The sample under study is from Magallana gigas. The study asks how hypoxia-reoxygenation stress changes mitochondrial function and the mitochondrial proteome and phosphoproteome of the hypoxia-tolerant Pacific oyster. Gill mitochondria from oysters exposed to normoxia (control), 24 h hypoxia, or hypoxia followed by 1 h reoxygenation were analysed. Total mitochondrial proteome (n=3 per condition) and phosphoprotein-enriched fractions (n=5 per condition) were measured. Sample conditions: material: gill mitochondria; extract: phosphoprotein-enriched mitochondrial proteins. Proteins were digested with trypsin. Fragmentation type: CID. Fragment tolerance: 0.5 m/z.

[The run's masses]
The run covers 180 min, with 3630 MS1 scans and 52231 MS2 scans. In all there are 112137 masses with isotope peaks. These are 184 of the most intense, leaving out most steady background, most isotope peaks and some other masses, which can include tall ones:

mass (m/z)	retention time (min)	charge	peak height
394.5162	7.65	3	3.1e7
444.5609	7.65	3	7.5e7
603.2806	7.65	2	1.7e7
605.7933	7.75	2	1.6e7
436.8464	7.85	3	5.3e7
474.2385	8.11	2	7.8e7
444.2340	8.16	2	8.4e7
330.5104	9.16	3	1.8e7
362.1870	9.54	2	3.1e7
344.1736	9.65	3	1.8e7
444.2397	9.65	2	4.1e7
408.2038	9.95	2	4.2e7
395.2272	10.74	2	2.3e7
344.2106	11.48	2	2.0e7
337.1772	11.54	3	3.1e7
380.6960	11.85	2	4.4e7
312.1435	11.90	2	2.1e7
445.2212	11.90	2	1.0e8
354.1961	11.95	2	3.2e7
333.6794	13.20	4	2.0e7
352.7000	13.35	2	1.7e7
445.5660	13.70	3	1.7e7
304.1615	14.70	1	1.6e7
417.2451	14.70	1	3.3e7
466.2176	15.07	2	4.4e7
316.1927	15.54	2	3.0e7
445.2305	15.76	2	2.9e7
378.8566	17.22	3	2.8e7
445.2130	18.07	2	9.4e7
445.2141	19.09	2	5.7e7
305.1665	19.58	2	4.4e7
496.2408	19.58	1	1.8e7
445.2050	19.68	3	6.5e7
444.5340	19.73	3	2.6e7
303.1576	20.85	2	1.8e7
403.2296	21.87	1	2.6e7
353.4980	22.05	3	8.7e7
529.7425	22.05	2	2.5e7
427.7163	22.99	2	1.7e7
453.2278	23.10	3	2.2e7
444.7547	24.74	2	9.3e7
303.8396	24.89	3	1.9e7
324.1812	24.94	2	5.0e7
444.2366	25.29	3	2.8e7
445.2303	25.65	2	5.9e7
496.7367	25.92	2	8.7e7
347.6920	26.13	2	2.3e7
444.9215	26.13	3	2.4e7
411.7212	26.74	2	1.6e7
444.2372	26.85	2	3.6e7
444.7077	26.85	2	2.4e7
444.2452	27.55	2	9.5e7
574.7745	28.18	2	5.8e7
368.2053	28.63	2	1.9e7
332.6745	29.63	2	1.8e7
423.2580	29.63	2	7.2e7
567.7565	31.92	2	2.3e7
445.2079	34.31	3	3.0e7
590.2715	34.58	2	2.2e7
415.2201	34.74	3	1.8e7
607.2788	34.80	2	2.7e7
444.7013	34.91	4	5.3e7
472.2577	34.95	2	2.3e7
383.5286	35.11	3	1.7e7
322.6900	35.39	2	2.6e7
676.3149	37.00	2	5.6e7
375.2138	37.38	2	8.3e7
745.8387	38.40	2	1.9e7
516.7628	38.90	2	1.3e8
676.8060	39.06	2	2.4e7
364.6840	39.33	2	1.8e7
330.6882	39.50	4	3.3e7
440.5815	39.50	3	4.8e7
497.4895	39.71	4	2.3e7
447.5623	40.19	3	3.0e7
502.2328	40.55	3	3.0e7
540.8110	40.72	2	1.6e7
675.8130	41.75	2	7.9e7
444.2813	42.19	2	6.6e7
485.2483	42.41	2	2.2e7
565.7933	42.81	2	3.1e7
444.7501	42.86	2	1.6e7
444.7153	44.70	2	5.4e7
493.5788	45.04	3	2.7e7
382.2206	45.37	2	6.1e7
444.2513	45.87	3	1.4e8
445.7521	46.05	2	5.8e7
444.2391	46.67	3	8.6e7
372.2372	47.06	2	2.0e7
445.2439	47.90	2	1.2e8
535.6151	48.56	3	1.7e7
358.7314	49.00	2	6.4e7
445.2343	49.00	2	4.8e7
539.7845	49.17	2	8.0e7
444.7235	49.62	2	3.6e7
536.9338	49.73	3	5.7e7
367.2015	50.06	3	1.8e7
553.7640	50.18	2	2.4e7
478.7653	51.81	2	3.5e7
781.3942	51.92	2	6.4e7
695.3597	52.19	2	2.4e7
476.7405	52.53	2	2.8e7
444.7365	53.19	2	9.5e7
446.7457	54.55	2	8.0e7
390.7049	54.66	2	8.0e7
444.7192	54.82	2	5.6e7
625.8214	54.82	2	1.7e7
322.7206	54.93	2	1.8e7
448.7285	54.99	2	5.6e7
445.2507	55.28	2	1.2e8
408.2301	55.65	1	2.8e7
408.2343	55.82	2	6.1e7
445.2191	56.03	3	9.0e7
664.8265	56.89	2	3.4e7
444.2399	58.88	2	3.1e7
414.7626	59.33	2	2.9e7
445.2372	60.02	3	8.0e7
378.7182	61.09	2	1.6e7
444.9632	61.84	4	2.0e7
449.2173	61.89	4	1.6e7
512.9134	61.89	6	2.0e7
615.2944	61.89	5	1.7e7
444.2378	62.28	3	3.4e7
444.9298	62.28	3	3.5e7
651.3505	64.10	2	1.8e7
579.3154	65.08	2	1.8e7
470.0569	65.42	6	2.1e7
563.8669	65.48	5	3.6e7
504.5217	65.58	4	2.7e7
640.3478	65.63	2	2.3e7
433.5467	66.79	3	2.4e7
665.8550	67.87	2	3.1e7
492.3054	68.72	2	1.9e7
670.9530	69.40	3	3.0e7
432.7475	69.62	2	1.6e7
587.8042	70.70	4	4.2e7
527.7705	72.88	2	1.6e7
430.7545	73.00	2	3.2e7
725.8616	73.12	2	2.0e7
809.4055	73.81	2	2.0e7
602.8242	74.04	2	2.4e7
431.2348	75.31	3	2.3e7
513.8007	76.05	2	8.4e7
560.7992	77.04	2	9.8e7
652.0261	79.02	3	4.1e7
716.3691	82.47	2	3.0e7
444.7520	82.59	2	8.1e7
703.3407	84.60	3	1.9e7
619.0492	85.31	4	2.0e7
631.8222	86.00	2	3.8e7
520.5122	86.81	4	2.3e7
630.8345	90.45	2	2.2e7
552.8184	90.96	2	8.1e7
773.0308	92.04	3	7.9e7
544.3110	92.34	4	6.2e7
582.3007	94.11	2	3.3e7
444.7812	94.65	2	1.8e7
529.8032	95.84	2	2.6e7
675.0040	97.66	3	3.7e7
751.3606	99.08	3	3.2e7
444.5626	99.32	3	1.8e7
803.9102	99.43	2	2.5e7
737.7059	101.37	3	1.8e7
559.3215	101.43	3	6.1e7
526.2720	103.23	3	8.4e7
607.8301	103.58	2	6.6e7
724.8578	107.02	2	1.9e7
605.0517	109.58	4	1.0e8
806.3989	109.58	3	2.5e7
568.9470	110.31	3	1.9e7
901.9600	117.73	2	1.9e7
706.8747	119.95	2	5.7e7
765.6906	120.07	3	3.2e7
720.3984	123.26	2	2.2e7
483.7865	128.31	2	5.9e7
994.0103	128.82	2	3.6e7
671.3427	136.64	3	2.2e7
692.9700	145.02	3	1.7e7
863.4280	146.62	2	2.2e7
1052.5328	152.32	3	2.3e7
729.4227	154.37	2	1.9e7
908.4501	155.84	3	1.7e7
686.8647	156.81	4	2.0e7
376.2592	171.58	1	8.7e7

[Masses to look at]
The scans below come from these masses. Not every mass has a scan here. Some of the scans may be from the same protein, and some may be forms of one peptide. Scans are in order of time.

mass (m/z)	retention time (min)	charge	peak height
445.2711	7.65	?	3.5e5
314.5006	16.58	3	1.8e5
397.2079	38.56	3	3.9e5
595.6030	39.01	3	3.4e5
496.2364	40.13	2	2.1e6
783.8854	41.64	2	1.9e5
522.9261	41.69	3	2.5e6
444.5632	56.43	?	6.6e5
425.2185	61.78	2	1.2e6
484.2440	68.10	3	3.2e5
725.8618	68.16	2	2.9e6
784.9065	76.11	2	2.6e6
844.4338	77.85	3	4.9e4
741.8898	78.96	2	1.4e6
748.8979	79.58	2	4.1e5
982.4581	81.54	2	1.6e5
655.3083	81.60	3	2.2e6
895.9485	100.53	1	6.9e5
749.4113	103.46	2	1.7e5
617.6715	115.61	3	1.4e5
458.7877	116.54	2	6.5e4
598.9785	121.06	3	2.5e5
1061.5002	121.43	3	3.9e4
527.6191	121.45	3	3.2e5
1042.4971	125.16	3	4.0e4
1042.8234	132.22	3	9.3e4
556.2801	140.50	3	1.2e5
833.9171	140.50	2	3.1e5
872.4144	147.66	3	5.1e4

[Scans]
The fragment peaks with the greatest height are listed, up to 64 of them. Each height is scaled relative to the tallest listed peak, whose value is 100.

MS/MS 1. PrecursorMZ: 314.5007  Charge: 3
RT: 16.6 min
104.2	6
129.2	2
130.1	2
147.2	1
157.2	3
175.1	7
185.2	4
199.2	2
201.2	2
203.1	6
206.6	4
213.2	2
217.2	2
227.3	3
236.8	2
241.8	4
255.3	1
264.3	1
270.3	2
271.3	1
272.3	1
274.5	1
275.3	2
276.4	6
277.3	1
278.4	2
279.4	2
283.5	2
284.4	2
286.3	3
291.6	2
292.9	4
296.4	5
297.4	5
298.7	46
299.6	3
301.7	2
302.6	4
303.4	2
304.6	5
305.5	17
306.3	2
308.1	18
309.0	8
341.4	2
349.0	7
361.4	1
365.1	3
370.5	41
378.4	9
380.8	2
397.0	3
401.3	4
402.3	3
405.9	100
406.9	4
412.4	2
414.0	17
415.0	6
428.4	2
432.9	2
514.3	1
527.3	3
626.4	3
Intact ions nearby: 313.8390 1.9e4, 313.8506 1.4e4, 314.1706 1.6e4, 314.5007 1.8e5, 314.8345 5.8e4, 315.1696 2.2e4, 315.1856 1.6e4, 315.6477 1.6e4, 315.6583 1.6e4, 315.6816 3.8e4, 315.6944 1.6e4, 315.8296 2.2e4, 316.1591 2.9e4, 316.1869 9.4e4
Peptide call: MAIVDHQK
Posterior probability: 0.99
Protein: Glycosyl hydrolase family 13 catalytic domain-containing protein (A0A8W8I5U2, Magallana gigas)
Identified fragments: {"175.1": "a(2)", "203.1": "b(2)", "305.5": "y(5)-NH3++", "370.5": "y(6)++", "405.9": "y(7)++", "527.3": "y(4)", "626.4": "y(5)"}

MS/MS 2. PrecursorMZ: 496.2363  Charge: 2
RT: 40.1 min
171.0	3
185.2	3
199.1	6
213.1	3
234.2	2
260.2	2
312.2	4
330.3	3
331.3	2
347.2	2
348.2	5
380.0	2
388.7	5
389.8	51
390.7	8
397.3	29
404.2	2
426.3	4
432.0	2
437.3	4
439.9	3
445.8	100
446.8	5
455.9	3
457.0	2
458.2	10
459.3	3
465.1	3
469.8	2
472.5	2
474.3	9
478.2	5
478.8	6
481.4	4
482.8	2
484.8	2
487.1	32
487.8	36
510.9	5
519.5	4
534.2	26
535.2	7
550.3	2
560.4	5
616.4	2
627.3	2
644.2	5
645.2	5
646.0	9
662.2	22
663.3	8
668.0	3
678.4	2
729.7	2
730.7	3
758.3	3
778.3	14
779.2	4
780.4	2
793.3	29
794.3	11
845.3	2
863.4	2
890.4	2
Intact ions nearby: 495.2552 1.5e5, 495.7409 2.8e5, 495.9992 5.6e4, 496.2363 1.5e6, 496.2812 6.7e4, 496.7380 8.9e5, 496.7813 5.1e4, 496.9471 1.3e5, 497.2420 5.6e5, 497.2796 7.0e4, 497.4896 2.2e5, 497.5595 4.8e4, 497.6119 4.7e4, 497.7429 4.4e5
Peptide call: TPMQWNSK
Posterior probability: 0.99
Protein: Glycosyl hydrolase family 13 catalytic domain-containing protein (A0A8W8I5U2, Magallana gigas)
Identified fragments: {"171.0": "a(2)", "199.1": "b(2)", "234.2": "y(2)", "312.2": "b(3)-H2O", "348.2": "y(3)", "397.3": "y(6)++", "445.8": "y(7)++", "458.2": "b(4)", "459.3": "b(4) isotope", "487.1": "parent-H2O++", "534.2": "y(4)", "535.2": "y(4) isotope", "662.2": "y(5)", "663.3": "y(5) isotope", "758.3": "b(6)", "793.3": "y(6)", "794.3": "y(6) isotope", "845.3": "b(7)", "890.4": "y(7)"}

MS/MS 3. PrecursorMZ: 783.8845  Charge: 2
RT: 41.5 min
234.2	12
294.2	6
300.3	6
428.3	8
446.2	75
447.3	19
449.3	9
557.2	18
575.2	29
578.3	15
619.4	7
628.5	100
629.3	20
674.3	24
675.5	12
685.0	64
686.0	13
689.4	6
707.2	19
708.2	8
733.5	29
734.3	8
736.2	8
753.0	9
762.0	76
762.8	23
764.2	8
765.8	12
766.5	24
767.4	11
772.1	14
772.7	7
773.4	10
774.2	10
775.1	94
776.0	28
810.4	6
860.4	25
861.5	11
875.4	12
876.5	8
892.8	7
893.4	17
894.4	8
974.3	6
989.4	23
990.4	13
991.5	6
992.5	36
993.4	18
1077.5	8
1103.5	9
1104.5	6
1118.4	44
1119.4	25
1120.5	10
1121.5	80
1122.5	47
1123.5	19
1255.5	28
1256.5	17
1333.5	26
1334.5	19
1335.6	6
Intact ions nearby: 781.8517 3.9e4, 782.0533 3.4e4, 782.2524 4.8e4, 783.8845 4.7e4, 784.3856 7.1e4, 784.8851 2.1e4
Peptide call: TPLHEESVVEPDSK
Posterior probability: 0.99
Protein: Glycosyl hydrolase family 13 catalytic domain-containing protein (A0A8W8I5U2, Magallana gigas)
Identified fragments: {"234.2": "y(2)", "294.2": "b(3)-H2O", "428.3": "y(4)-H2O", "446.2": "y(4)", "447.3": "y(4) isotope", "449.3": "b(4)", "557.2": "y(5)-H2O", "575.2": "y(5)", "578.3": "b(5)", "619.4": "y(11)-H2O++", "628.5": "y(11)++", "674.3": "y(6)", "675.5": "y(6) isotope", "685.0": "y(12)++", "689.4": "b(6)-H2O", "707.2": "b(6)", "708.2": "b(6) isotope", "733.5": "y(13)++", "773.4": "y(7)", "775.1": "parent-H2O++", "860.4": "y(8)", "861.5": "y(8) isotope", "875.4": "b(8)-H2O", "876.5": "b(8)-H2O isotope", "893.4": "b(8)", "894.4": "b(8) isotope", "974.3": "b(9)-H2O", "989.4": "y(9)", "990.4": "y(9) isotope", "992.5": "b(9)", "993.4": "b(9) isotope", "1103.5": "b(10)-H2O", "1104.5": "b(10)-H2O isotope", "1118.4": "y(10)", "1119.4": "y(10) isotope", "1121.5": "b(10)", "1122.5": "b(10) isotope", "1255.5": "y(11)", "1256.5": "y(11) isotope", "1333.5": "b(12)", "1334.5": "b(12) isotope"}

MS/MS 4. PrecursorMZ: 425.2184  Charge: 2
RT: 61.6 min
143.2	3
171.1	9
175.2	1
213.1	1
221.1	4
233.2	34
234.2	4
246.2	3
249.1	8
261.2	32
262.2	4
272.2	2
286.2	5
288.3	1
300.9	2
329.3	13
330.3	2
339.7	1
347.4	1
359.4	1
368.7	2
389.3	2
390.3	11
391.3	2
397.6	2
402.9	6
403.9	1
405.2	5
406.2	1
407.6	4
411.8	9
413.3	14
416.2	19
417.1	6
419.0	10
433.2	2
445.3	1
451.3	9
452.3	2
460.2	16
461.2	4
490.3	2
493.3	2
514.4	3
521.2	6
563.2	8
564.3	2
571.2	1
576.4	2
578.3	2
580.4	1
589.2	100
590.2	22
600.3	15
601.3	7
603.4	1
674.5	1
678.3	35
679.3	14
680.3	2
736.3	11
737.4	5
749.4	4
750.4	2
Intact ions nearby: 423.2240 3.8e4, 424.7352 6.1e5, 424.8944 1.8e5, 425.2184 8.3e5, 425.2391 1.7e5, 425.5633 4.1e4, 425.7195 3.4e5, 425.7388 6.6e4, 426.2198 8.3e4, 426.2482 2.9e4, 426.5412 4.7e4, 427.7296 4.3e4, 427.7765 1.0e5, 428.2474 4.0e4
Peptide call: IFEMGPR
Posterior probability: 0.99
Protein: Proteasome subunit beta (A0A8W8MB27, Magallana gigas)
Identified fragments: {"233.2": "a(2)", "261.2": "b(2)", "272.2": "y(2)", "329.3": "y(3)", "390.3": "b(3)", "391.3": "b(3) isotope", "416.2": "parent-H2O++", "460.2": "y(4)", "461.2": "y(4) isotope", "493.3": "a(4)", "521.2": "b(4)", "589.2": "y(5)", "590.2": "y(5) isotope", "736.3": "y(6)", "737.4": "y(6) isotope"}

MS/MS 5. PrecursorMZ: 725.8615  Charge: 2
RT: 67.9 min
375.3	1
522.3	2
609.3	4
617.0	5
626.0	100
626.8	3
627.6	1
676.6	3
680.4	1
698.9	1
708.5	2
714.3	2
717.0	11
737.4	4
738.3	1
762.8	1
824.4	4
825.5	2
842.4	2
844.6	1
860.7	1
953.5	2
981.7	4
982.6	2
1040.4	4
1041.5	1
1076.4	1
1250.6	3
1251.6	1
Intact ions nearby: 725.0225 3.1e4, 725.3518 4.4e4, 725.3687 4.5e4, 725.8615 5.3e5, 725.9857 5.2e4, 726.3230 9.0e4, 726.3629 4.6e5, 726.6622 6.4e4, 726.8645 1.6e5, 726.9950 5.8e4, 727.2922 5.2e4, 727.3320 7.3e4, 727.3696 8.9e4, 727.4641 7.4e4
Peptide call: VTPLSESGASFAER
Posterior probability: 0.99
Protein: Glycosyl hydrolase family 13 catalytic domain-containing protein (A0A8W8I5U2, Magallana gigas)
Identified fragments: {"522.3": "y(4)", "617.0": "y(12)-H2O++", "626.0": "y(12)++", "676.6": "y(13)++", "680.4": "y(6)", "714.3": "b(7)", "717.0": "parent-H2O++", "737.4": "y(7)", "738.3": "y(7) isotope", "842.4": "b(9)", "1040.4": "y(10)", "1041.5": "y(10) isotope", "1250.6": "y(12)", "1251.6": "y(12) isotope"}

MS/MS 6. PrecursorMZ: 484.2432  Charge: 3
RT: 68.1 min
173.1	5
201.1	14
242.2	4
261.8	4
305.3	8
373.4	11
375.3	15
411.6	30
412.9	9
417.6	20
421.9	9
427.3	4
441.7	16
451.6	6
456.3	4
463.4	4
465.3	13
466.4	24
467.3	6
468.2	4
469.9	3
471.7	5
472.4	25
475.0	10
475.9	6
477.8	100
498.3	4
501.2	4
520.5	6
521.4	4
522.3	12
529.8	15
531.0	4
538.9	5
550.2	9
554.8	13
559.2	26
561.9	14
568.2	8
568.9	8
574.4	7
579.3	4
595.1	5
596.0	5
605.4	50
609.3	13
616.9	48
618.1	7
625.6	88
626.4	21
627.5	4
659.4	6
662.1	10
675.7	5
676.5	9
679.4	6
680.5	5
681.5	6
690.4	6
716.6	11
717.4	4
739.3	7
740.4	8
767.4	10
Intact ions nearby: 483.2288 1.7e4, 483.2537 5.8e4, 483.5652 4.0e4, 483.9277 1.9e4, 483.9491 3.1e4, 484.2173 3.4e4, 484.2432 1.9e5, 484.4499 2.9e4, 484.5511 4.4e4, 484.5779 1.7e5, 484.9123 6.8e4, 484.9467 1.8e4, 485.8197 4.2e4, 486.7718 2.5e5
Same neutral mass as scan 5, in a different charge state and at about the same time. Shared peaks include that scan's y(4), y(12)++ and y(13)++.
Peptide call: VTPLSESGASFAER
Posterior probability: 0.99
Protein: Glycosyl hydrolase family 13 catalytic domain-containing protein (A0A8W8I5U2, Magallana gigas)
Identified fragments: {"173.1": "a(2)", "201.1": "b(2)", "375.3": "y(3)", "412.9": "y(8)++ or b(9)-H2O++", "421.9": "b(9)++", "465.3": "b(10)++", "498.3": "b(5)", "522.3": "y(4)", "529.8": "b(11)-H2O++", "609.3": "y(5)", "616.9": "y(12)-H2O++", "625.6": "y(12)++", "676.5": "y(13)++"}

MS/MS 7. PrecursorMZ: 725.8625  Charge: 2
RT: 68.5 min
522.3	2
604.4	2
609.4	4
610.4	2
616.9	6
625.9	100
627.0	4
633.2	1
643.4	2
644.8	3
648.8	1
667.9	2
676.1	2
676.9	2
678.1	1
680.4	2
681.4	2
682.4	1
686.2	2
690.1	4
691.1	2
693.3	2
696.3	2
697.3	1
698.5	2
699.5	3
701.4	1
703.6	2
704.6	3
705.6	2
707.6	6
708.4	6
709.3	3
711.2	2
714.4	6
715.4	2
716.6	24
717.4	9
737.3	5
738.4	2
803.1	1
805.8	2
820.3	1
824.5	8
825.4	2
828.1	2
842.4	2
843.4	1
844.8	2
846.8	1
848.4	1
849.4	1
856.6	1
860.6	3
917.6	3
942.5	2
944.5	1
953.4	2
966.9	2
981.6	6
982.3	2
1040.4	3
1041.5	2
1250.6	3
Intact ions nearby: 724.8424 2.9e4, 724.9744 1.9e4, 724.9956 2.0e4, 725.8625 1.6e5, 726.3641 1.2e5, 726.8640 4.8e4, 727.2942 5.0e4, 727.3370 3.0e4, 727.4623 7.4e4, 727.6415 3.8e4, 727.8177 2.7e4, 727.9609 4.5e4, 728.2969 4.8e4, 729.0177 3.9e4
The same precursor as scan 5. Shared peaks include scan 5's b(7), b(9), y(7), y(10), y(12) and y(12)++.
Peptide call: VTPLSESGASFAER
Posterior probability: 0.99
Protein: Glycosyl hydrolase family 13 catalytic domain-containing protein (A0A8W8I5U2, Magallana gigas)
Identified fragments: {"625.9": "y(12)++", "696.3": "b(7)-H2O", "714.4": "b(7)", "715.4": "b(7) isotope", "716.6": "parent-H2O++", "737.3": "y(7)", "738.4": "y(7) isotope", "842.4": "b(9)", "843.4": "b(9) isotope", "953.4": "y(9)", "1040.4": "y(10)", "1041.5": "y(10) isotope", "1250.6": "y(12)"}

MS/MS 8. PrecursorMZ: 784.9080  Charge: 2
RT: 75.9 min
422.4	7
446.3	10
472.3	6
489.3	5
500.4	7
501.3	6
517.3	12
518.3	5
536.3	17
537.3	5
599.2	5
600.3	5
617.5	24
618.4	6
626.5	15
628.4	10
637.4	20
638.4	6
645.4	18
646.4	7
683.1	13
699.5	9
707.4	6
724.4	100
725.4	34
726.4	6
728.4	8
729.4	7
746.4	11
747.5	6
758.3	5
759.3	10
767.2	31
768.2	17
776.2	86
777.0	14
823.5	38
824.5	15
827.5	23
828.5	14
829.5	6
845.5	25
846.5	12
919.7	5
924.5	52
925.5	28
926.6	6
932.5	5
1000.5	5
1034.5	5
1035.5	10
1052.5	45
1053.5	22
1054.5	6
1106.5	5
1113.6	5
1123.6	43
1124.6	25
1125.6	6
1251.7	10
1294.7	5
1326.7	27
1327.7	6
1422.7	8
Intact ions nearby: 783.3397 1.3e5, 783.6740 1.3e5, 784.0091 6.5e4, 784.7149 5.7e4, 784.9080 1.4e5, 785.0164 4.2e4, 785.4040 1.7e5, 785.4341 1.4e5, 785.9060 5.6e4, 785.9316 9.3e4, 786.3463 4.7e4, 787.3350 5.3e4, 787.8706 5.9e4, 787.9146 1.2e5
Peptide call: FGIQAQTVSTNFQK
Posterior probability: 0.99
Protein: Proteasome subunit beta (A0A8W8MB27, Magallana gigas)
Identified fragments: {"422.4": "y(3)", "446.3": "b(4)", "489.3": "a(5)", "500.4": "b(5)-NH3", "517.3": "b(5)", "536.3": "y(4)", "537.3": "y(4) isotope", "626.5": "y(11)++", "628.4": "b(6)-NH3", "637.4": "y(5)", "638.4": "y(5) isotope", "645.4": "b(6)", "646.4": "b(6) isotope", "683.1": "y(12)++", "707.4": "y(6)-NH3", "724.4": "y(6)", "725.4": "y(6) isotope", "728.4": "b(7)-H2O", "746.4": "b(7)", "747.5": "b(7) isotope", "776.2": "parent-H2O++", "823.5": "y(7)", "824.5": "y(7) isotope", "827.5": "b(8)-H2O", "845.5": "b(8)", "846.5": "b(8) isotope", "924.5": "y(8)", "925.5": "y(8) isotope", "932.5": "b(9)", "1034.5": "y(9)-H2O", "1035.5": "y(9)-NH3", "1052.5": "y(9)", "1053.5": "y(9) isotope", "1106.5": "y(10)-NH3", "1123.6": "y(10)", "1124.6": "y(10) isotope", "1251.7": "y(11)", "1294.7": "b(12)", "1422.7": "b(13)"}

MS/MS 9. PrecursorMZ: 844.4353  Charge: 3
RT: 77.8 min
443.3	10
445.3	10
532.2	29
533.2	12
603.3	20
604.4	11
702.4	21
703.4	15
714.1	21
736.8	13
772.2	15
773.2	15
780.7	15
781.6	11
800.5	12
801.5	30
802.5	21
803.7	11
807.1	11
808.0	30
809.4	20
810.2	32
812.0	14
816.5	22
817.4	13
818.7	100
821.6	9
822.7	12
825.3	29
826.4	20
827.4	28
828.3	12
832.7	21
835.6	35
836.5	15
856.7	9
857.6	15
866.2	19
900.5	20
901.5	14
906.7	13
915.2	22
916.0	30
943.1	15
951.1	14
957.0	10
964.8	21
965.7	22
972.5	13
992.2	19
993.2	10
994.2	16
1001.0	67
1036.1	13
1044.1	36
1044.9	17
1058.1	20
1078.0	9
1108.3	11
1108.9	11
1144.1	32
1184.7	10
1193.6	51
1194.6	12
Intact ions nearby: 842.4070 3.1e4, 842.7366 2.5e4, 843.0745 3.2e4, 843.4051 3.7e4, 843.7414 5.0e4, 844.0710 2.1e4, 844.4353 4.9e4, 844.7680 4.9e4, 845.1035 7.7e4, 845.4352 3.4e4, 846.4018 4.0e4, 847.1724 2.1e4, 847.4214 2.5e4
Peptide call: KGGTVSAGNASGVC(cam)DGAAAVVVASGAAVK
Posterior probability: 0.90
Protein: 3-ketoacyl-CoA thiolase, mitochondrial (A0A8W8N8B2, Magallana gigas)
Identified fragments: {"443.3": "b(5)", "445.3": "y(5)", "532.2": "y(6)", "533.2": "y(6) isotope", "603.3": "y(7)", "702.4": "y(8)", "801.5": "y(9)", "816.5": "b(19)++", "900.5": "y(10)", "901.5": "y(10) isotope", "1001.0": "b(23)++", "1044.1": "b(24)++"}

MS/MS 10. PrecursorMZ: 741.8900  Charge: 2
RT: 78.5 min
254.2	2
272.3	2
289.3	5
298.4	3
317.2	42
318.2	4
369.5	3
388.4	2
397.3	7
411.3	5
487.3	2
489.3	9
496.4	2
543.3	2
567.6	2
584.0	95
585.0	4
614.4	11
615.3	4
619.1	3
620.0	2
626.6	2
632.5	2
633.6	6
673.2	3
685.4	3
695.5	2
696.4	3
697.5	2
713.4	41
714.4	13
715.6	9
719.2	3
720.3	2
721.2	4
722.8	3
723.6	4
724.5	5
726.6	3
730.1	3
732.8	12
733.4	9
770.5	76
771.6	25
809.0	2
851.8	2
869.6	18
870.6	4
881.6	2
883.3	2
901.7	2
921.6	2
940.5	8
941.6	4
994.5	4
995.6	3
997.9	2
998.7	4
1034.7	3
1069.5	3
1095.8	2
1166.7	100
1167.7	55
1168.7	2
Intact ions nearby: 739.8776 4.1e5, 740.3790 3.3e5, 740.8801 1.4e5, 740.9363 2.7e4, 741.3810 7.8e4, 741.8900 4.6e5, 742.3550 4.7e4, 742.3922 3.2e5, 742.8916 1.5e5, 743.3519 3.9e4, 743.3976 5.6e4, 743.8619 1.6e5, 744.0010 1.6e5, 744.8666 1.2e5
Peptide call: C(cam)GVPEAVPALTVNR
Posterior probability: 0.99
Protein: 3-ketoacyl-CoA thiolase, mitochondrial (A0A8W8N8B2, Magallana gigas)
Identified fragments: {"317.2": "b(3)", "388.4": "y(3)", "489.3": "y(4)", "543.3": "b(5)", "584.0": "y(11)++", "614.4": "b(6)", "615.3": "b(6) isotope", "633.6": "y(12)++", "685.4": "a(7)", "713.4": "b(7)", "714.4": "b(7) isotope", "732.8": "parent-H2O++", "770.5": "y(7)", "771.6": "y(7) isotope", "869.6": "y(8)", "870.6": "y(8) isotope", "994.5": "b(10)", "995.6": "b(10) isotope", "1166.7": "y(11)", "1167.7": "y(11) isotope"}

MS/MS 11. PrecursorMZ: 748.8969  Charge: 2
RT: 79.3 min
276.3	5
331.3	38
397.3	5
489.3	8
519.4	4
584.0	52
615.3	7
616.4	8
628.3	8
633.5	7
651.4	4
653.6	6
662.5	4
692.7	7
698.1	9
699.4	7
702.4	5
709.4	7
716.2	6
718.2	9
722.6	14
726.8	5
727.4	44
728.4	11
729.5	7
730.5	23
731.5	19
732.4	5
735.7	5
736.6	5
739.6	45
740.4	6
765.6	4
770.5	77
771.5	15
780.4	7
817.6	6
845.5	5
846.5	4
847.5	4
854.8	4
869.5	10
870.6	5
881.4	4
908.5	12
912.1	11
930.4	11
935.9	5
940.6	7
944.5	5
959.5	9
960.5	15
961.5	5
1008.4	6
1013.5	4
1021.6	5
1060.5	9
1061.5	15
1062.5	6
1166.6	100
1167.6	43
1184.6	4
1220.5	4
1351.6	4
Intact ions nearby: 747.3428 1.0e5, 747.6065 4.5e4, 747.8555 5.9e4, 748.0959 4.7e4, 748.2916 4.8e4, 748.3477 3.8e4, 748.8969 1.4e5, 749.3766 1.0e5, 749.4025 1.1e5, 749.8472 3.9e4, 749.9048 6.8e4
Peptide call: C(pam)GVPEAVPALTVNR
Posterior probability: 0.40
Alternatives: other (confidence 0.60)
Protein: 3-ketoacyl-CoA thiolase, mitochondrial (A0A8W8N8B2, Magallana gigas), if the peptide is right
Identified fragments: {"331.3": "b(3)", "489.3": "y(4)", "584.0": "y(11)++", "628.3": "b(6)", "633.5": "y(12)++", "699.4": "a(7)", "709.4": "b(7)-H2O", "727.4": "b(7)", "728.4": "b(7) isotope", "739.6": "parent-H2O++", "770.5": "y(7)", "771.5": "y(7) isotope", "869.5": "y(8)", "870.6": "y(8) isotope", "940.6": "y(9)", "1008.4": "b(10)", "1166.6": "y(11)", "1167.6": "y(11) isotope"}

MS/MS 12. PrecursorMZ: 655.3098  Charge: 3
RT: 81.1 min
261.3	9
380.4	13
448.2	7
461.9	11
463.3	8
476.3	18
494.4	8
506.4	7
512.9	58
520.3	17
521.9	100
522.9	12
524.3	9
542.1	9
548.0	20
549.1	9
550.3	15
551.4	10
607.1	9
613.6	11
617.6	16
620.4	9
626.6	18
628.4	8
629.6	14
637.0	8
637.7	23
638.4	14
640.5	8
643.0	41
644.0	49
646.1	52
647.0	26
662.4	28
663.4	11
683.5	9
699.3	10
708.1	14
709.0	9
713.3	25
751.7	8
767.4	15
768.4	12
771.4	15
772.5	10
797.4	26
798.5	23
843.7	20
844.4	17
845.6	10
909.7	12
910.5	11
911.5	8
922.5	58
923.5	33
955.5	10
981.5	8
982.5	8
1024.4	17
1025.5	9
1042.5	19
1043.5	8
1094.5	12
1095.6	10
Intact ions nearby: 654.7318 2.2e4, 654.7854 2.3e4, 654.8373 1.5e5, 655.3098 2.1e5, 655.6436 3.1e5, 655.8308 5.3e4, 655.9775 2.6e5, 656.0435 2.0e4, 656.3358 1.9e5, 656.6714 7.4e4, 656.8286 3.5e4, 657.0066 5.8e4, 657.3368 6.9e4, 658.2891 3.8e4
Peptide call: KQYEIPYPTMYSSDNK
Posterior probability: 0.99
Protein: Glutathione S-transferase 3, mitochondrial (A0A8W8KKF6, Magallana gigas)
Identified fragments: {"261.3": "y(2)", "380.4": "b(6)++", "461.9": "b(7)++", "463.3": "y(4)", "512.9": "y(9)-H2O++", "521.9": "y(9)++", "550.3": "y(5)", "626.6": "b(10)++", "643.0": "y(11)-H2O++", "662.4": "b(5)", "663.4": "b(5) isotope", "708.1": "b(11)++ or y(12)++", "713.3": "y(6)", "751.7": "b(12)++", "909.7": "b(15)++ or y(15)-H2O++", "922.5": "b(7)", "923.5": "b(7) isotope", "1042.5": "y(9)", "1043.5": "y(9) isotope"}

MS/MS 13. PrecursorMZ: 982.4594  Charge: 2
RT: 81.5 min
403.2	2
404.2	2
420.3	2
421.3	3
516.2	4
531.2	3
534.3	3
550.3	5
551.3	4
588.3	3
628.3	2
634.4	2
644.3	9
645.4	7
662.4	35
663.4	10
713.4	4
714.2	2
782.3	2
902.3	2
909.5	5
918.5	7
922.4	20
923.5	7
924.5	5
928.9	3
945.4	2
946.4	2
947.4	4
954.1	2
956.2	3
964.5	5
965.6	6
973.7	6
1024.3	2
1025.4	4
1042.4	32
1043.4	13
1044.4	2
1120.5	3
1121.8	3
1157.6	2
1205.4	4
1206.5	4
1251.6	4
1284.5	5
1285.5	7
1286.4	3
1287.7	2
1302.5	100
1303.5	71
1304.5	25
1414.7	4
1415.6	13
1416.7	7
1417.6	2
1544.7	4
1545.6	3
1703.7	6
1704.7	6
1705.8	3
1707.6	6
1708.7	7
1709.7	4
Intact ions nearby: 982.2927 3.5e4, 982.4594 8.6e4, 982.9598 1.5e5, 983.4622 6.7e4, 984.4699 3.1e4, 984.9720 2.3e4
Same neutral mass as scan 12, at another charge and at about the same time. Recurring here: scan 12's b(5), b(7), y(5), y(6) and y(9).
Peptide call: KQYEIPYPTMYSSDNK
Posterior probability: 0.99
Protein: Glutathione S-transferase 3, mitochondrial (A0A8W8KKF6, Magallana gigas)
Identified fragments: {"403.2": "b(3)-NH3", "420.3": "b(3)", "531.2": "b(4)-H2O", "550.3": "y(5)", "634.4": "a(5)", "644.3": "b(5)-H2O", "662.4": "b(5)", "663.4": "b(5) isotope", "713.4": "y(6)", "714.2": "y(6) isotope", "918.5": "y(15)++", "922.4": "b(7)", "923.5": "b(7) isotope", "945.4": "y(8)", "1024.3": "y(9)-H2O", "1025.4": "y(9)-NH3", "1042.4": "y(9)", "1043.4": "y(9) isotope", "1120.5": "b(9)", "1205.4": "y(10)", "1206.5": "y(10) isotope", "1251.6": "b(10)", "1284.5": "y(11)-H2O", "1285.5": "y(11)-NH3", "1286.4": "y(11)-NH3 isotope", "1302.5": "y(11)", "1303.5": "y(11) isotope", "1414.7": "b(11)", "1415.6": "y(12)", "1416.7": "y(12) isotope", "1544.7": "y(13)", "1545.6": "y(13) isotope", "1703.7": "b(14)", "1704.7": "b(14) isotope", "1707.6": "y(14)", "1708.7": "y(14) isotope"}

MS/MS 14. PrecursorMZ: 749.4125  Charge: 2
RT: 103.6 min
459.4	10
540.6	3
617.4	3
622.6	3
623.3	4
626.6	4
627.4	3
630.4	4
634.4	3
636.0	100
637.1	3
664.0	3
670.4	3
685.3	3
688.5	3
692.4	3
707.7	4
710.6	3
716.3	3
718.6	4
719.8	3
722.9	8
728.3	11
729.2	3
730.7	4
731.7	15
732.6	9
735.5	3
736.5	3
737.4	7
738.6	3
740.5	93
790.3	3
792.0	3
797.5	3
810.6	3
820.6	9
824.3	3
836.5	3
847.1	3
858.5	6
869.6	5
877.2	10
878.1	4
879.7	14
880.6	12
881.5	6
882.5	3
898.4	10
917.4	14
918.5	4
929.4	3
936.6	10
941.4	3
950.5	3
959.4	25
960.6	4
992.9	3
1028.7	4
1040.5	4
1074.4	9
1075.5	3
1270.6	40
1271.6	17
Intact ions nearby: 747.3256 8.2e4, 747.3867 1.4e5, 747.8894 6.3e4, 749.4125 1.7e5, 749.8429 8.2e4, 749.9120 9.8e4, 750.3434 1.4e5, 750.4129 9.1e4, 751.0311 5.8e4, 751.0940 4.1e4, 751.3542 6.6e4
Peptide call: QVPVDTDLQEIIK
Posterior probability: 0.65
Alternatives: other (confidence 0.35)
Protein: non-specific serine/threonine protein kinase (CGI_10007105, K1PMC6, Magallana gigas), if the peptide is right
Identified fragments: {"623.3": "b(6)-NH3", "630.4": "y(5)", "636.0": "y(11)++", "740.5": "parent-H2O++", "858.5": "y(7)", "941.4": "y(8)-H2O", "959.4": "y(8)", "960.6": "y(8) isotope", "1074.4": "y(9)", "1075.5": "y(9) isotope", "1270.6": "y(11)", "1271.6": "y(11) isotope"}

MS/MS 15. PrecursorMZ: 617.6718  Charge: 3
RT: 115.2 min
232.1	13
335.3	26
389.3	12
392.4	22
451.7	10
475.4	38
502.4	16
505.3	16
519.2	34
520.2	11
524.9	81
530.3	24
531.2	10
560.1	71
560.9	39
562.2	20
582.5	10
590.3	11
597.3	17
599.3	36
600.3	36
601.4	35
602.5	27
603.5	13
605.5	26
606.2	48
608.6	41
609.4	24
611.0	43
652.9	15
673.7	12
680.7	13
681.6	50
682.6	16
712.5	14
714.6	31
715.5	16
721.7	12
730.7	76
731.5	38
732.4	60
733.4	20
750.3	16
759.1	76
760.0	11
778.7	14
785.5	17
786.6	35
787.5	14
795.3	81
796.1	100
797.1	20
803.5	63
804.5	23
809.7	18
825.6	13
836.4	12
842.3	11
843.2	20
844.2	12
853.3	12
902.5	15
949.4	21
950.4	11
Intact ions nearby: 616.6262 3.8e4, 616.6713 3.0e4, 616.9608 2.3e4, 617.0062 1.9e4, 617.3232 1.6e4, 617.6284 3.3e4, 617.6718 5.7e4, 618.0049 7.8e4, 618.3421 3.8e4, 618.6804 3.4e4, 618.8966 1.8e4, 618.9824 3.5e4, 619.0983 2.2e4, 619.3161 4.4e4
Peptide call: KADGFPGYLVAINLGTSK
Posterior probability: 0.99
Protein: Glycosyl hydrolase family 13 catalytic domain-containing protein (A0A8W8I5U2, Magallana gigas)
Identified fragments: {"335.3": "y(3)", "392.4": "y(4)", "451.7": "y(9)++", "475.4": "b(9)++", "505.3": "y(5)", "519.2": "b(5)", "520.2": "b(5) isotope", "524.9": "b(10)++", "560.1": "b(11)++", "730.7": "b(14)++", "732.4": "y(7)", "733.4": "y(7) isotope", "759.1": "b(15)++", "785.5": "y(8)-H2O", "803.5": "y(8)", "804.5": "y(8) isotope", "809.7": "b(16)++", "836.4": "b(8)", "853.3": "b(17)++ or y(17)-H2O++", "902.5": "y(9)", "949.4": "b(9)", "950.4": "b(9) isotope"}

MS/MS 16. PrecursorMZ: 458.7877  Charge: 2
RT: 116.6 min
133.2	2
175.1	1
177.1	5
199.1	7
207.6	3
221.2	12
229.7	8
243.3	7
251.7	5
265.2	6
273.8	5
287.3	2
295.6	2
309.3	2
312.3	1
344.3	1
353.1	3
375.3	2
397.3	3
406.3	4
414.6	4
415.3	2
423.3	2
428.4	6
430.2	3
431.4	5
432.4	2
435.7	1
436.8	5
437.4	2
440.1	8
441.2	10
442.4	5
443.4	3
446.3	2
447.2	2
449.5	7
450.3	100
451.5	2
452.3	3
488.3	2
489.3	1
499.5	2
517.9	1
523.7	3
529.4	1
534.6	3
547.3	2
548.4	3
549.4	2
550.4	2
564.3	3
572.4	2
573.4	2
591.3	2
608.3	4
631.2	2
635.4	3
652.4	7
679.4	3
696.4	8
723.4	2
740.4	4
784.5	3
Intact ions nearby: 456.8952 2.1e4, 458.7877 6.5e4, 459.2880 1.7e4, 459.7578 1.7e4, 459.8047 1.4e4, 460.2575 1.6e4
Peptide call: unassigned

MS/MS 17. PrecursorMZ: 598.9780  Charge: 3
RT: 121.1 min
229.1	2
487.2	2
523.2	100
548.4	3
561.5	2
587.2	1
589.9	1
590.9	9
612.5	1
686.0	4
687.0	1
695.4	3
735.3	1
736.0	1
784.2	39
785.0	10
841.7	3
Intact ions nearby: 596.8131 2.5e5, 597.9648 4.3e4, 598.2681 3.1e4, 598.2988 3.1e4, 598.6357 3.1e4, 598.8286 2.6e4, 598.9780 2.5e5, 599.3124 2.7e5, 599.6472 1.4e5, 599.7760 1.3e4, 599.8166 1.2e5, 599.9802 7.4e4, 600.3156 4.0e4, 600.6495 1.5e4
Peptide call: IDPVFGTMADFNALRK
Posterior probability: 0.90
Protein: Glycosyl hydrolase family 13 catalytic domain-containing protein (A0A8W8I5U2, Magallana gigas)
Identified fragments: {"229.1": "b(2)", "523.2": "y(14)+++", "561.5": "y(15)+++", "686.0": "y(12)++", "784.2": "y(14)++", "841.7": "y(15)++"}

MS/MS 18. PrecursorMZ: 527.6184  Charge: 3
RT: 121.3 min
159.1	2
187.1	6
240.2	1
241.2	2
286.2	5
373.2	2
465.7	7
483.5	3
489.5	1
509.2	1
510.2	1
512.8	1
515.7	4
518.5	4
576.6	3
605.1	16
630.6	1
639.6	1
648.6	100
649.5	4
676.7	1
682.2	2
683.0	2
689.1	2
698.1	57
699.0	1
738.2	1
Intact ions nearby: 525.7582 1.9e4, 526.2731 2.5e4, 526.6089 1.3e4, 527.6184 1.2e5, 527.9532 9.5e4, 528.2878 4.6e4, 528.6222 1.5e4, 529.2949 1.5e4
Peptide call: DAVSGWGGIVHIIEK
Posterior probability: 0.99
Protein: Proteasome subunit beta (A0A8W8MB27, Magallana gigas)
Identified fragments: {"187.1": "b(2)", "286.2": "b(3)", "373.2": "b(4)", "465.7": "y(13)+++", "576.6": "y(10)++", "605.1": "y(11)++", "648.6": "y(12)++", "698.1": "y(13)++"}

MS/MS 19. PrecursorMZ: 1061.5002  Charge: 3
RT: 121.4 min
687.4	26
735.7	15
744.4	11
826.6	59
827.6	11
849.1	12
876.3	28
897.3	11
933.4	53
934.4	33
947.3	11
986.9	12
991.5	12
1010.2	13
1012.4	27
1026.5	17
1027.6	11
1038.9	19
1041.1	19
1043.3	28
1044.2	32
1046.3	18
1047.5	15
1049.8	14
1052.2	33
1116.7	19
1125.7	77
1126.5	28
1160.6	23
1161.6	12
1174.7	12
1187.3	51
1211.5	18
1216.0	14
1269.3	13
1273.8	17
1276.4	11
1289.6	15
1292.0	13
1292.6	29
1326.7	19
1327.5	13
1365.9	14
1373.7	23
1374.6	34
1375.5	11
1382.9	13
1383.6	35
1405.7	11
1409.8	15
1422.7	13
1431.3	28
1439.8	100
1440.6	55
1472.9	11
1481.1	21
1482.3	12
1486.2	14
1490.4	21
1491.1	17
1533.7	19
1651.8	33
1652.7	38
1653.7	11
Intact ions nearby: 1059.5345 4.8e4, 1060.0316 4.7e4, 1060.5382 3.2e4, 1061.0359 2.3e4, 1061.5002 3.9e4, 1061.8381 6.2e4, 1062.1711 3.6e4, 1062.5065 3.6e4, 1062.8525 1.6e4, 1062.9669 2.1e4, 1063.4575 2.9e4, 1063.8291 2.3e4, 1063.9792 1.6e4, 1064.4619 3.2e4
Peptide call: (cam)-GVDGFHVQNAQYLYEDENLGDETLITGK
Posterior probability: 0.25
Alternatives: GVDGFH(cam)VQNAQYLYEDENLGDETLITGK (confidence 0.25); GVD(cam)GFHVQNAQYLYEDENLGDETLITGK (confidence 0.05); other (confidence 0.45)
Localization is not certain.
Protein: Glycosyl hydrolase family 13 catalytic domain-containing protein (A0A8W8I5U2, Magallana gigas), if the peptide is right
Identified fragments under the best match: {"687.4": "b(12)++", "849.1": "y(15)++", "876.3": "y(8)", "897.3": "b(8)", "933.4": "y(9)", "934.4": "y(9) isotope", "947.3": "b(16)++", "986.9": "y(17)++", "1012.4": "b(17)++", "1116.7": "b(19)-H2O++", "1125.7": "b(19)++", "1160.6": "y(11)", "1161.6": "y(11) isotope", "1211.5": "b(21)++", "1276.4": "b(22)++", "1289.6": "y(12)", "1326.7": "b(23)++", "1373.7": "b(12)", "1382.9": "b(24)++", "1439.8": "b(25)++", "1490.4": "b(26)++", "1533.7": "y(14)"}

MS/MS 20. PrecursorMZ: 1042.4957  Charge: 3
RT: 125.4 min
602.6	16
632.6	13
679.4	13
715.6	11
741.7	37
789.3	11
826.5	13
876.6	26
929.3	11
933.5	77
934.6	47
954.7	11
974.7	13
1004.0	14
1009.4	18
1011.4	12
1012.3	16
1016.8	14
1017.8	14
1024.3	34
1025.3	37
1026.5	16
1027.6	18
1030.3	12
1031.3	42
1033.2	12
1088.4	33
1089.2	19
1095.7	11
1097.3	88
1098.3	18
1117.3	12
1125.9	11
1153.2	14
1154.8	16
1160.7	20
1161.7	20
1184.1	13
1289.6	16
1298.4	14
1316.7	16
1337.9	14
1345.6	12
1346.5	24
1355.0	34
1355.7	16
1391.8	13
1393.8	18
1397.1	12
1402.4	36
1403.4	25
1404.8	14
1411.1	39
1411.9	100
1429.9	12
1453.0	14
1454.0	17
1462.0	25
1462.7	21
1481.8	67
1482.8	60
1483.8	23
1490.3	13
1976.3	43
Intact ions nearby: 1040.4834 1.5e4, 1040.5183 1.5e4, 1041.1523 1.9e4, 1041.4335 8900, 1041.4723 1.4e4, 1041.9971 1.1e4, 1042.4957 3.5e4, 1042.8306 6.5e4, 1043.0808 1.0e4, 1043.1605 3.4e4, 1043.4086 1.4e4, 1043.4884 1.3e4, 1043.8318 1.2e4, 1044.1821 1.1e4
Peptide call: GVDGFHVQNAQYLYEDENLGDETLITGK
Posterior probability: 0.99
Protein: Glycosyl hydrolase family 13 catalytic domain-containing protein (A0A8W8I5U2, Magallana gigas)
Identified fragments: {"632.6": "y(6)", "715.6": "b(13)++", "876.6": "y(8)", "933.5": "y(9)", "934.6": "y(9) isotope", "974.7": "b(17)-H2O++", "1097.3": "b(19)++", "1125.9": "b(20)++", "1160.7": "y(11)", "1289.6": "y(12)", "1298.4": "b(23)++", "1316.7": "b(12)", "1345.6": "b(24)-H2O++", "1355.0": "b(24)++", "1402.4": "b(25)-H2O++", "1404.8": "y(13)", "1411.1": "b(25)++", "1429.9": "b(13)", "1453.0": "b(26)-H2O++", "1462.0": "b(26)++", "1490.3": "b(27)++"}

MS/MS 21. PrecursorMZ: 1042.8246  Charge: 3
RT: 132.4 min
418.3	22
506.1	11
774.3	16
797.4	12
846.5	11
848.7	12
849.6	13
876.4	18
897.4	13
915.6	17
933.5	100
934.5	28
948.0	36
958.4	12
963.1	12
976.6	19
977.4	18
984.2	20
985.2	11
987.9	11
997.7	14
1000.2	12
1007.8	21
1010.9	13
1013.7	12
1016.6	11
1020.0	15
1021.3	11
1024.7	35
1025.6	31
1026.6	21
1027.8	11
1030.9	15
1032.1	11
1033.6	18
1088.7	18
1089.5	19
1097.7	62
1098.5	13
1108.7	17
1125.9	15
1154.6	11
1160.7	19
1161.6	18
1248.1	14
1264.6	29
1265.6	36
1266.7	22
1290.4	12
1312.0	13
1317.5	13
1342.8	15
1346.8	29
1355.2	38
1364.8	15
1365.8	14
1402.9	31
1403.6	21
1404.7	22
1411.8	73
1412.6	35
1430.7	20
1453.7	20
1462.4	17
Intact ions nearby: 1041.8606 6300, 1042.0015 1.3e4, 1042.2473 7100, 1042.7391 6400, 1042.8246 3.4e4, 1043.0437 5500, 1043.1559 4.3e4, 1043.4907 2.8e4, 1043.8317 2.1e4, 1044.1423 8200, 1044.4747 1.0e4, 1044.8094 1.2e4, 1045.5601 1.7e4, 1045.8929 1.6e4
Peptide call: GVDGFHVQN(deam)AQYLYEDENLGDETLITGK
Posterior probability: 0.50
Alternatives: GVDGFHVQNAQ(deam)YLYEDENLGDETLITGK (confidence 0.20); GVDGFHVQ(deam)NAQYLYEDENLGDETLITGK (confidence 0.20); other (confidence 0.10)
Localization is not certain.
Protein: Glycosyl hydrolase family 13 catalytic domain-containing protein (A0A8W8I5U2, Magallana gigas)
Identified fragments under the best match: {"418.3": "y(4)", "797.4": "b(14)++", "876.4": "y(8)", "933.5": "y(9)", "934.5": "y(9) isotope", "984.2": "b(17)++", "1088.7": "b(19)-H2O++", "1097.7": "b(19)++", "1154.6": "b(11)", "1160.7": "y(11)", "1161.6": "y(11) isotope", "1248.1": "b(22)++", "1317.5": "b(12)", "1355.2": "b(24)++", "1402.9": "b(25)-H2O++", "1404.7": "y(13)", "1411.8": "b(25)++", "1430.7": "b(13)", "1462.4": "b(26)++"}

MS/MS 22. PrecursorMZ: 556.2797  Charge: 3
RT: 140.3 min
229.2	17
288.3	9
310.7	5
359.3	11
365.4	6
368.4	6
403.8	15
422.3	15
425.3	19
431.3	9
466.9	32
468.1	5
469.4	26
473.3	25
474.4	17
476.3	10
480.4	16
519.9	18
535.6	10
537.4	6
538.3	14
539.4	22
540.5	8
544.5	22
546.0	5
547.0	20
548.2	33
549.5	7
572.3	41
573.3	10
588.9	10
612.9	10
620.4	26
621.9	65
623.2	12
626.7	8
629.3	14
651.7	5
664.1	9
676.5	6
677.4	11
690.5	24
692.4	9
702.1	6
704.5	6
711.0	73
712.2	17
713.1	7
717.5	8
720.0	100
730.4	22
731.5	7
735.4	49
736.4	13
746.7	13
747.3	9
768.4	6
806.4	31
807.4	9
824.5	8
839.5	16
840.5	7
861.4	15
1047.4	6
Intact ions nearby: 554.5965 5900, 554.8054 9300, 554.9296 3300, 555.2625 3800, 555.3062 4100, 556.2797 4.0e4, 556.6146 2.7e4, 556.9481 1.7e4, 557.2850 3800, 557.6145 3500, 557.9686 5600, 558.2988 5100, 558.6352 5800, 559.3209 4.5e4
Relative to scan 17, this peptide measures about 128.09 Da lighter. The peaks in common include scan 17's b(2). Shifted by that mass, divided by the ion's charge: scan 17's y(12)++ to 621.9 (y(11)++ here), y(14)++ to 720.0 (y(13)++ here).
Peptide call: IDPVFGTMADFNALR
Posterior probability: 0.99
Protein: Glycosyl hydrolase family 13 catalytic domain-containing protein (A0A8W8I5U2, Magallana gigas)
Identified fragments: {"229.2": "b(2)", "288.3": "y(2)", "310.7": "y(5)++", "359.3": "y(3)", "368.4": "y(6)++", "403.8": "y(7)++", "422.3": "b(8)-H2O++", "425.3": "b(4)", "431.3": "b(8)++", "466.9": "b(9)++", "469.4": "y(8)++", "473.3": "y(4)", "519.9": "y(9)++", "548.2": "y(10)++", "572.3": "b(5)", "573.3": "b(5) isotope", "588.9": "b(11)-H2O++", "612.9": "y(11)-H2O++", "620.4": "y(5)", "621.9": "y(11)++", "629.3": "b(6)", "690.5": "b(13)++", "711.0": "y(13)-H2O++", "720.0": "y(13)++", "730.4": "b(7)", "731.5": "b(7) isotope", "735.4": "y(6)", "736.4": "y(6) isotope", "747.3": "b(14)++", "768.4": "y(14)-H2O++", "806.4": "y(7)", "807.4": "y(7) isotope", "861.4": "b(8)", "1047.4": "b(10)"}

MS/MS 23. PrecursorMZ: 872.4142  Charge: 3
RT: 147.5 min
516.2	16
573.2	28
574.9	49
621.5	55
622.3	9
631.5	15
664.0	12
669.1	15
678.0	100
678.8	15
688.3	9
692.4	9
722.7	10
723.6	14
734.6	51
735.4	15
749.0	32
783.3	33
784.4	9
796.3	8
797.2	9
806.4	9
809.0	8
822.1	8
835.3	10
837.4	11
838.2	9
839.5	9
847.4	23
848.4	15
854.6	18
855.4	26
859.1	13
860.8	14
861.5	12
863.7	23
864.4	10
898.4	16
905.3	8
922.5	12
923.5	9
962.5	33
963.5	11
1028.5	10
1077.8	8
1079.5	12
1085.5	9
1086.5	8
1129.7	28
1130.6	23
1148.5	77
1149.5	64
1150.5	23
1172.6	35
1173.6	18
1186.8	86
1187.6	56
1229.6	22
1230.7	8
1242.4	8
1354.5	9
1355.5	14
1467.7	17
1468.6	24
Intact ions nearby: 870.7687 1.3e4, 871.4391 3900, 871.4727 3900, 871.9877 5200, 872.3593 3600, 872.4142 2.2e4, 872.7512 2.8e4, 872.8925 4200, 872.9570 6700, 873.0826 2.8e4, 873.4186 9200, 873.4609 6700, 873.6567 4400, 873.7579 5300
Peptide call: (cam)-WFDKDTVYEILPESFQDSNPK
Posterior probability: 0.45
Alternatives: WFDKDTVYE(cam)ILPESFQDSNPK (confidence 0.05); other (confidence 0.50)
Localization is not certain.
Protein: Glycosyl hydrolase family 13 catalytic domain-containing protein (A0A8W8I5U2, Magallana gigas), if the peptide is right
Identified fragments under the best match: {"574.9": "y(10)++", "621.5": "b(9)++", "631.5": "y(11)++", "678.0": "b(10)++", "688.3": "y(6)", "734.6": "b(11)++", "783.3": "b(12)++", "835.3": "y(7)", "847.4": "b(13)++", "905.3": "y(8)-NH3", "922.5": "y(8)", "1028.5": "b(16)++", "1077.8": "b(17)-NH3++", "1129.7": "b(18)++", "1148.5": "y(10)", "1149.5": "y(10) isotope", "1186.8": "y(20)++ or b(19)++", "1354.5": "b(10)", "1467.7": "b(11)"}

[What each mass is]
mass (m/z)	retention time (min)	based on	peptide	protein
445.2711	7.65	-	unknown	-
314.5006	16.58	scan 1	MAIVDHQK	Glycosyl hydrolase family 13 catalytic domain-containing protein (A0A8W8I5U2)
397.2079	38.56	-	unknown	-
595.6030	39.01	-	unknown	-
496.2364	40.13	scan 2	TPMQWNSK	Glycosyl hydrolase family 13 catalytic domain-containing protein (A0A8W8I5U2)
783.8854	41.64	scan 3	TPLHEESVVEPDSK	Glycosyl hydrolase family 13 catalytic domain-containing protein (A0A8W8I5U2)
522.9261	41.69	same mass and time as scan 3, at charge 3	TPLHEESVVEPDSK	Glycosyl hydrolase family 13 catalytic domain-containing protein (A0A8W8I5U2)
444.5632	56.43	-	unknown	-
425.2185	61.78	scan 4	IFEMGPR	Proteasome subunit beta (A0A8W8MB27)
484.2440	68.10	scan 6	VTPLSESGASFAER	Glycosyl hydrolase family 13 catalytic domain-containing protein (A0A8W8I5U2)
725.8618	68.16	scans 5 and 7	VTPLSESGASFAER	Glycosyl hydrolase family 13 catalytic domain-containing protein (A0A8W8I5U2)
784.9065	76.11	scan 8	FGIQAQTVSTNFQK	Proteasome subunit beta (A0A8W8MB27)
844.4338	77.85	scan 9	KGGTVSAGNASGVC(cam)DGAAAVVVASGAAVK	3-ketoacyl-CoA thiolase, mitochondrial (A0A8W8N8B2)
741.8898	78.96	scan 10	C(cam)GVPEAVPALTVNR	3-ketoacyl-CoA thiolase, mitochondrial (A0A8W8N8B2)
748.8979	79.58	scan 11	C(pam)GVPEAVPALTVNR (only a guess)	3-ketoacyl-CoA thiolase, mitochondrial (A0A8W8N8B2), if the peptide is right
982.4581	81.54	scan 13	KQYEIPYPTMYSSDNK	Glutathione S-transferase 3, mitochondrial (A0A8W8KKF6)
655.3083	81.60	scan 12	KQYEIPYPTMYSSDNK	Glutathione S-transferase 3, mitochondrial (A0A8W8KKF6)
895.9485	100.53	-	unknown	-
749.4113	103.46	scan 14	QVPVDTDLQEIIK (uncertain)	non-specific serine/threonine protein kinase (K1PMC6), if the peptide is right
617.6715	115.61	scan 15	KADGFPGYLVAINLGTSK	Glycosyl hydrolase family 13 catalytic domain-containing protein (A0A8W8I5U2)
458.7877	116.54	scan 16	unknown	-
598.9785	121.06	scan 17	IDPVFGTMADFNALRK	Glycosyl hydrolase family 13 catalytic domain-containing protein (A0A8W8I5U2)
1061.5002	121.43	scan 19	(cam)-GVDGFHVQNAQYLYEDENLGDETLITGK (only a guess)	Glycosyl hydrolase family 13 catalytic domain-containing protein (A0A8W8I5U2), if the peptide is right
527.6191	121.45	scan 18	DAVSGWGGIVHIIEK	Proteasome subunit beta (A0A8W8MB27)
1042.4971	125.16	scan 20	GVDGFHVQNAQYLYEDENLGDETLITGK	Glycosyl hydrolase family 13 catalytic domain-containing protein (A0A8W8I5U2)
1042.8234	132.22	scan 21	GVDGFHVQN(deam)AQYLYEDENLGDETLITGK (site uncertain)	Glycosyl hydrolase family 13 catalytic domain-containing protein (A0A8W8I5U2)
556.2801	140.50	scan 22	IDPVFGTMADFNALR	Glycosyl hydrolase family 13 catalytic domain-containing protein (A0A8W8I5U2)
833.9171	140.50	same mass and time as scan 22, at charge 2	IDPVFGTMADFNALR	Glycosyl hydrolase family 13 catalytic domain-containing protein (A0A8W8I5U2)
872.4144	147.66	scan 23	(cam)-WFDKDTVYEILPESFQDSNPK (only a guess)	Glycosyl hydrolase family 13 catalytic domain-containing protein (A0A8W8I5U2), if the peptide is right

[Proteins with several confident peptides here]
- Scans 1, 2, 3, 5, 6, 7, 15, 17, 20, 21 and 22: 8 peptides of Glycosyl hydrolase family 13 catalytic domain-containing protein (A0A8W8I5U2, Magallana gigas). These scans cover residues 8-21, 170-193, 300-327, 394-407, 480-487 and 556-573 of its 622 residues. Scans 19 and 23 may belong here too.
- Scans 4, 8 and 18: 3 peptides of Proteasome subunit beta (A0A8W8MB27, Magallana gigas). These scans cover residues 28-48 and 178-192 of its 205 residues.
- Scans 9 and 10: 2 peptides of 3-ketoacyl-CoA thiolase, mitochondrial (A0A8W8N8B2, Magallana gigas). These scans cover residues 81-94 and 245-273 of its 400 residues. Scan 11 may belong here too.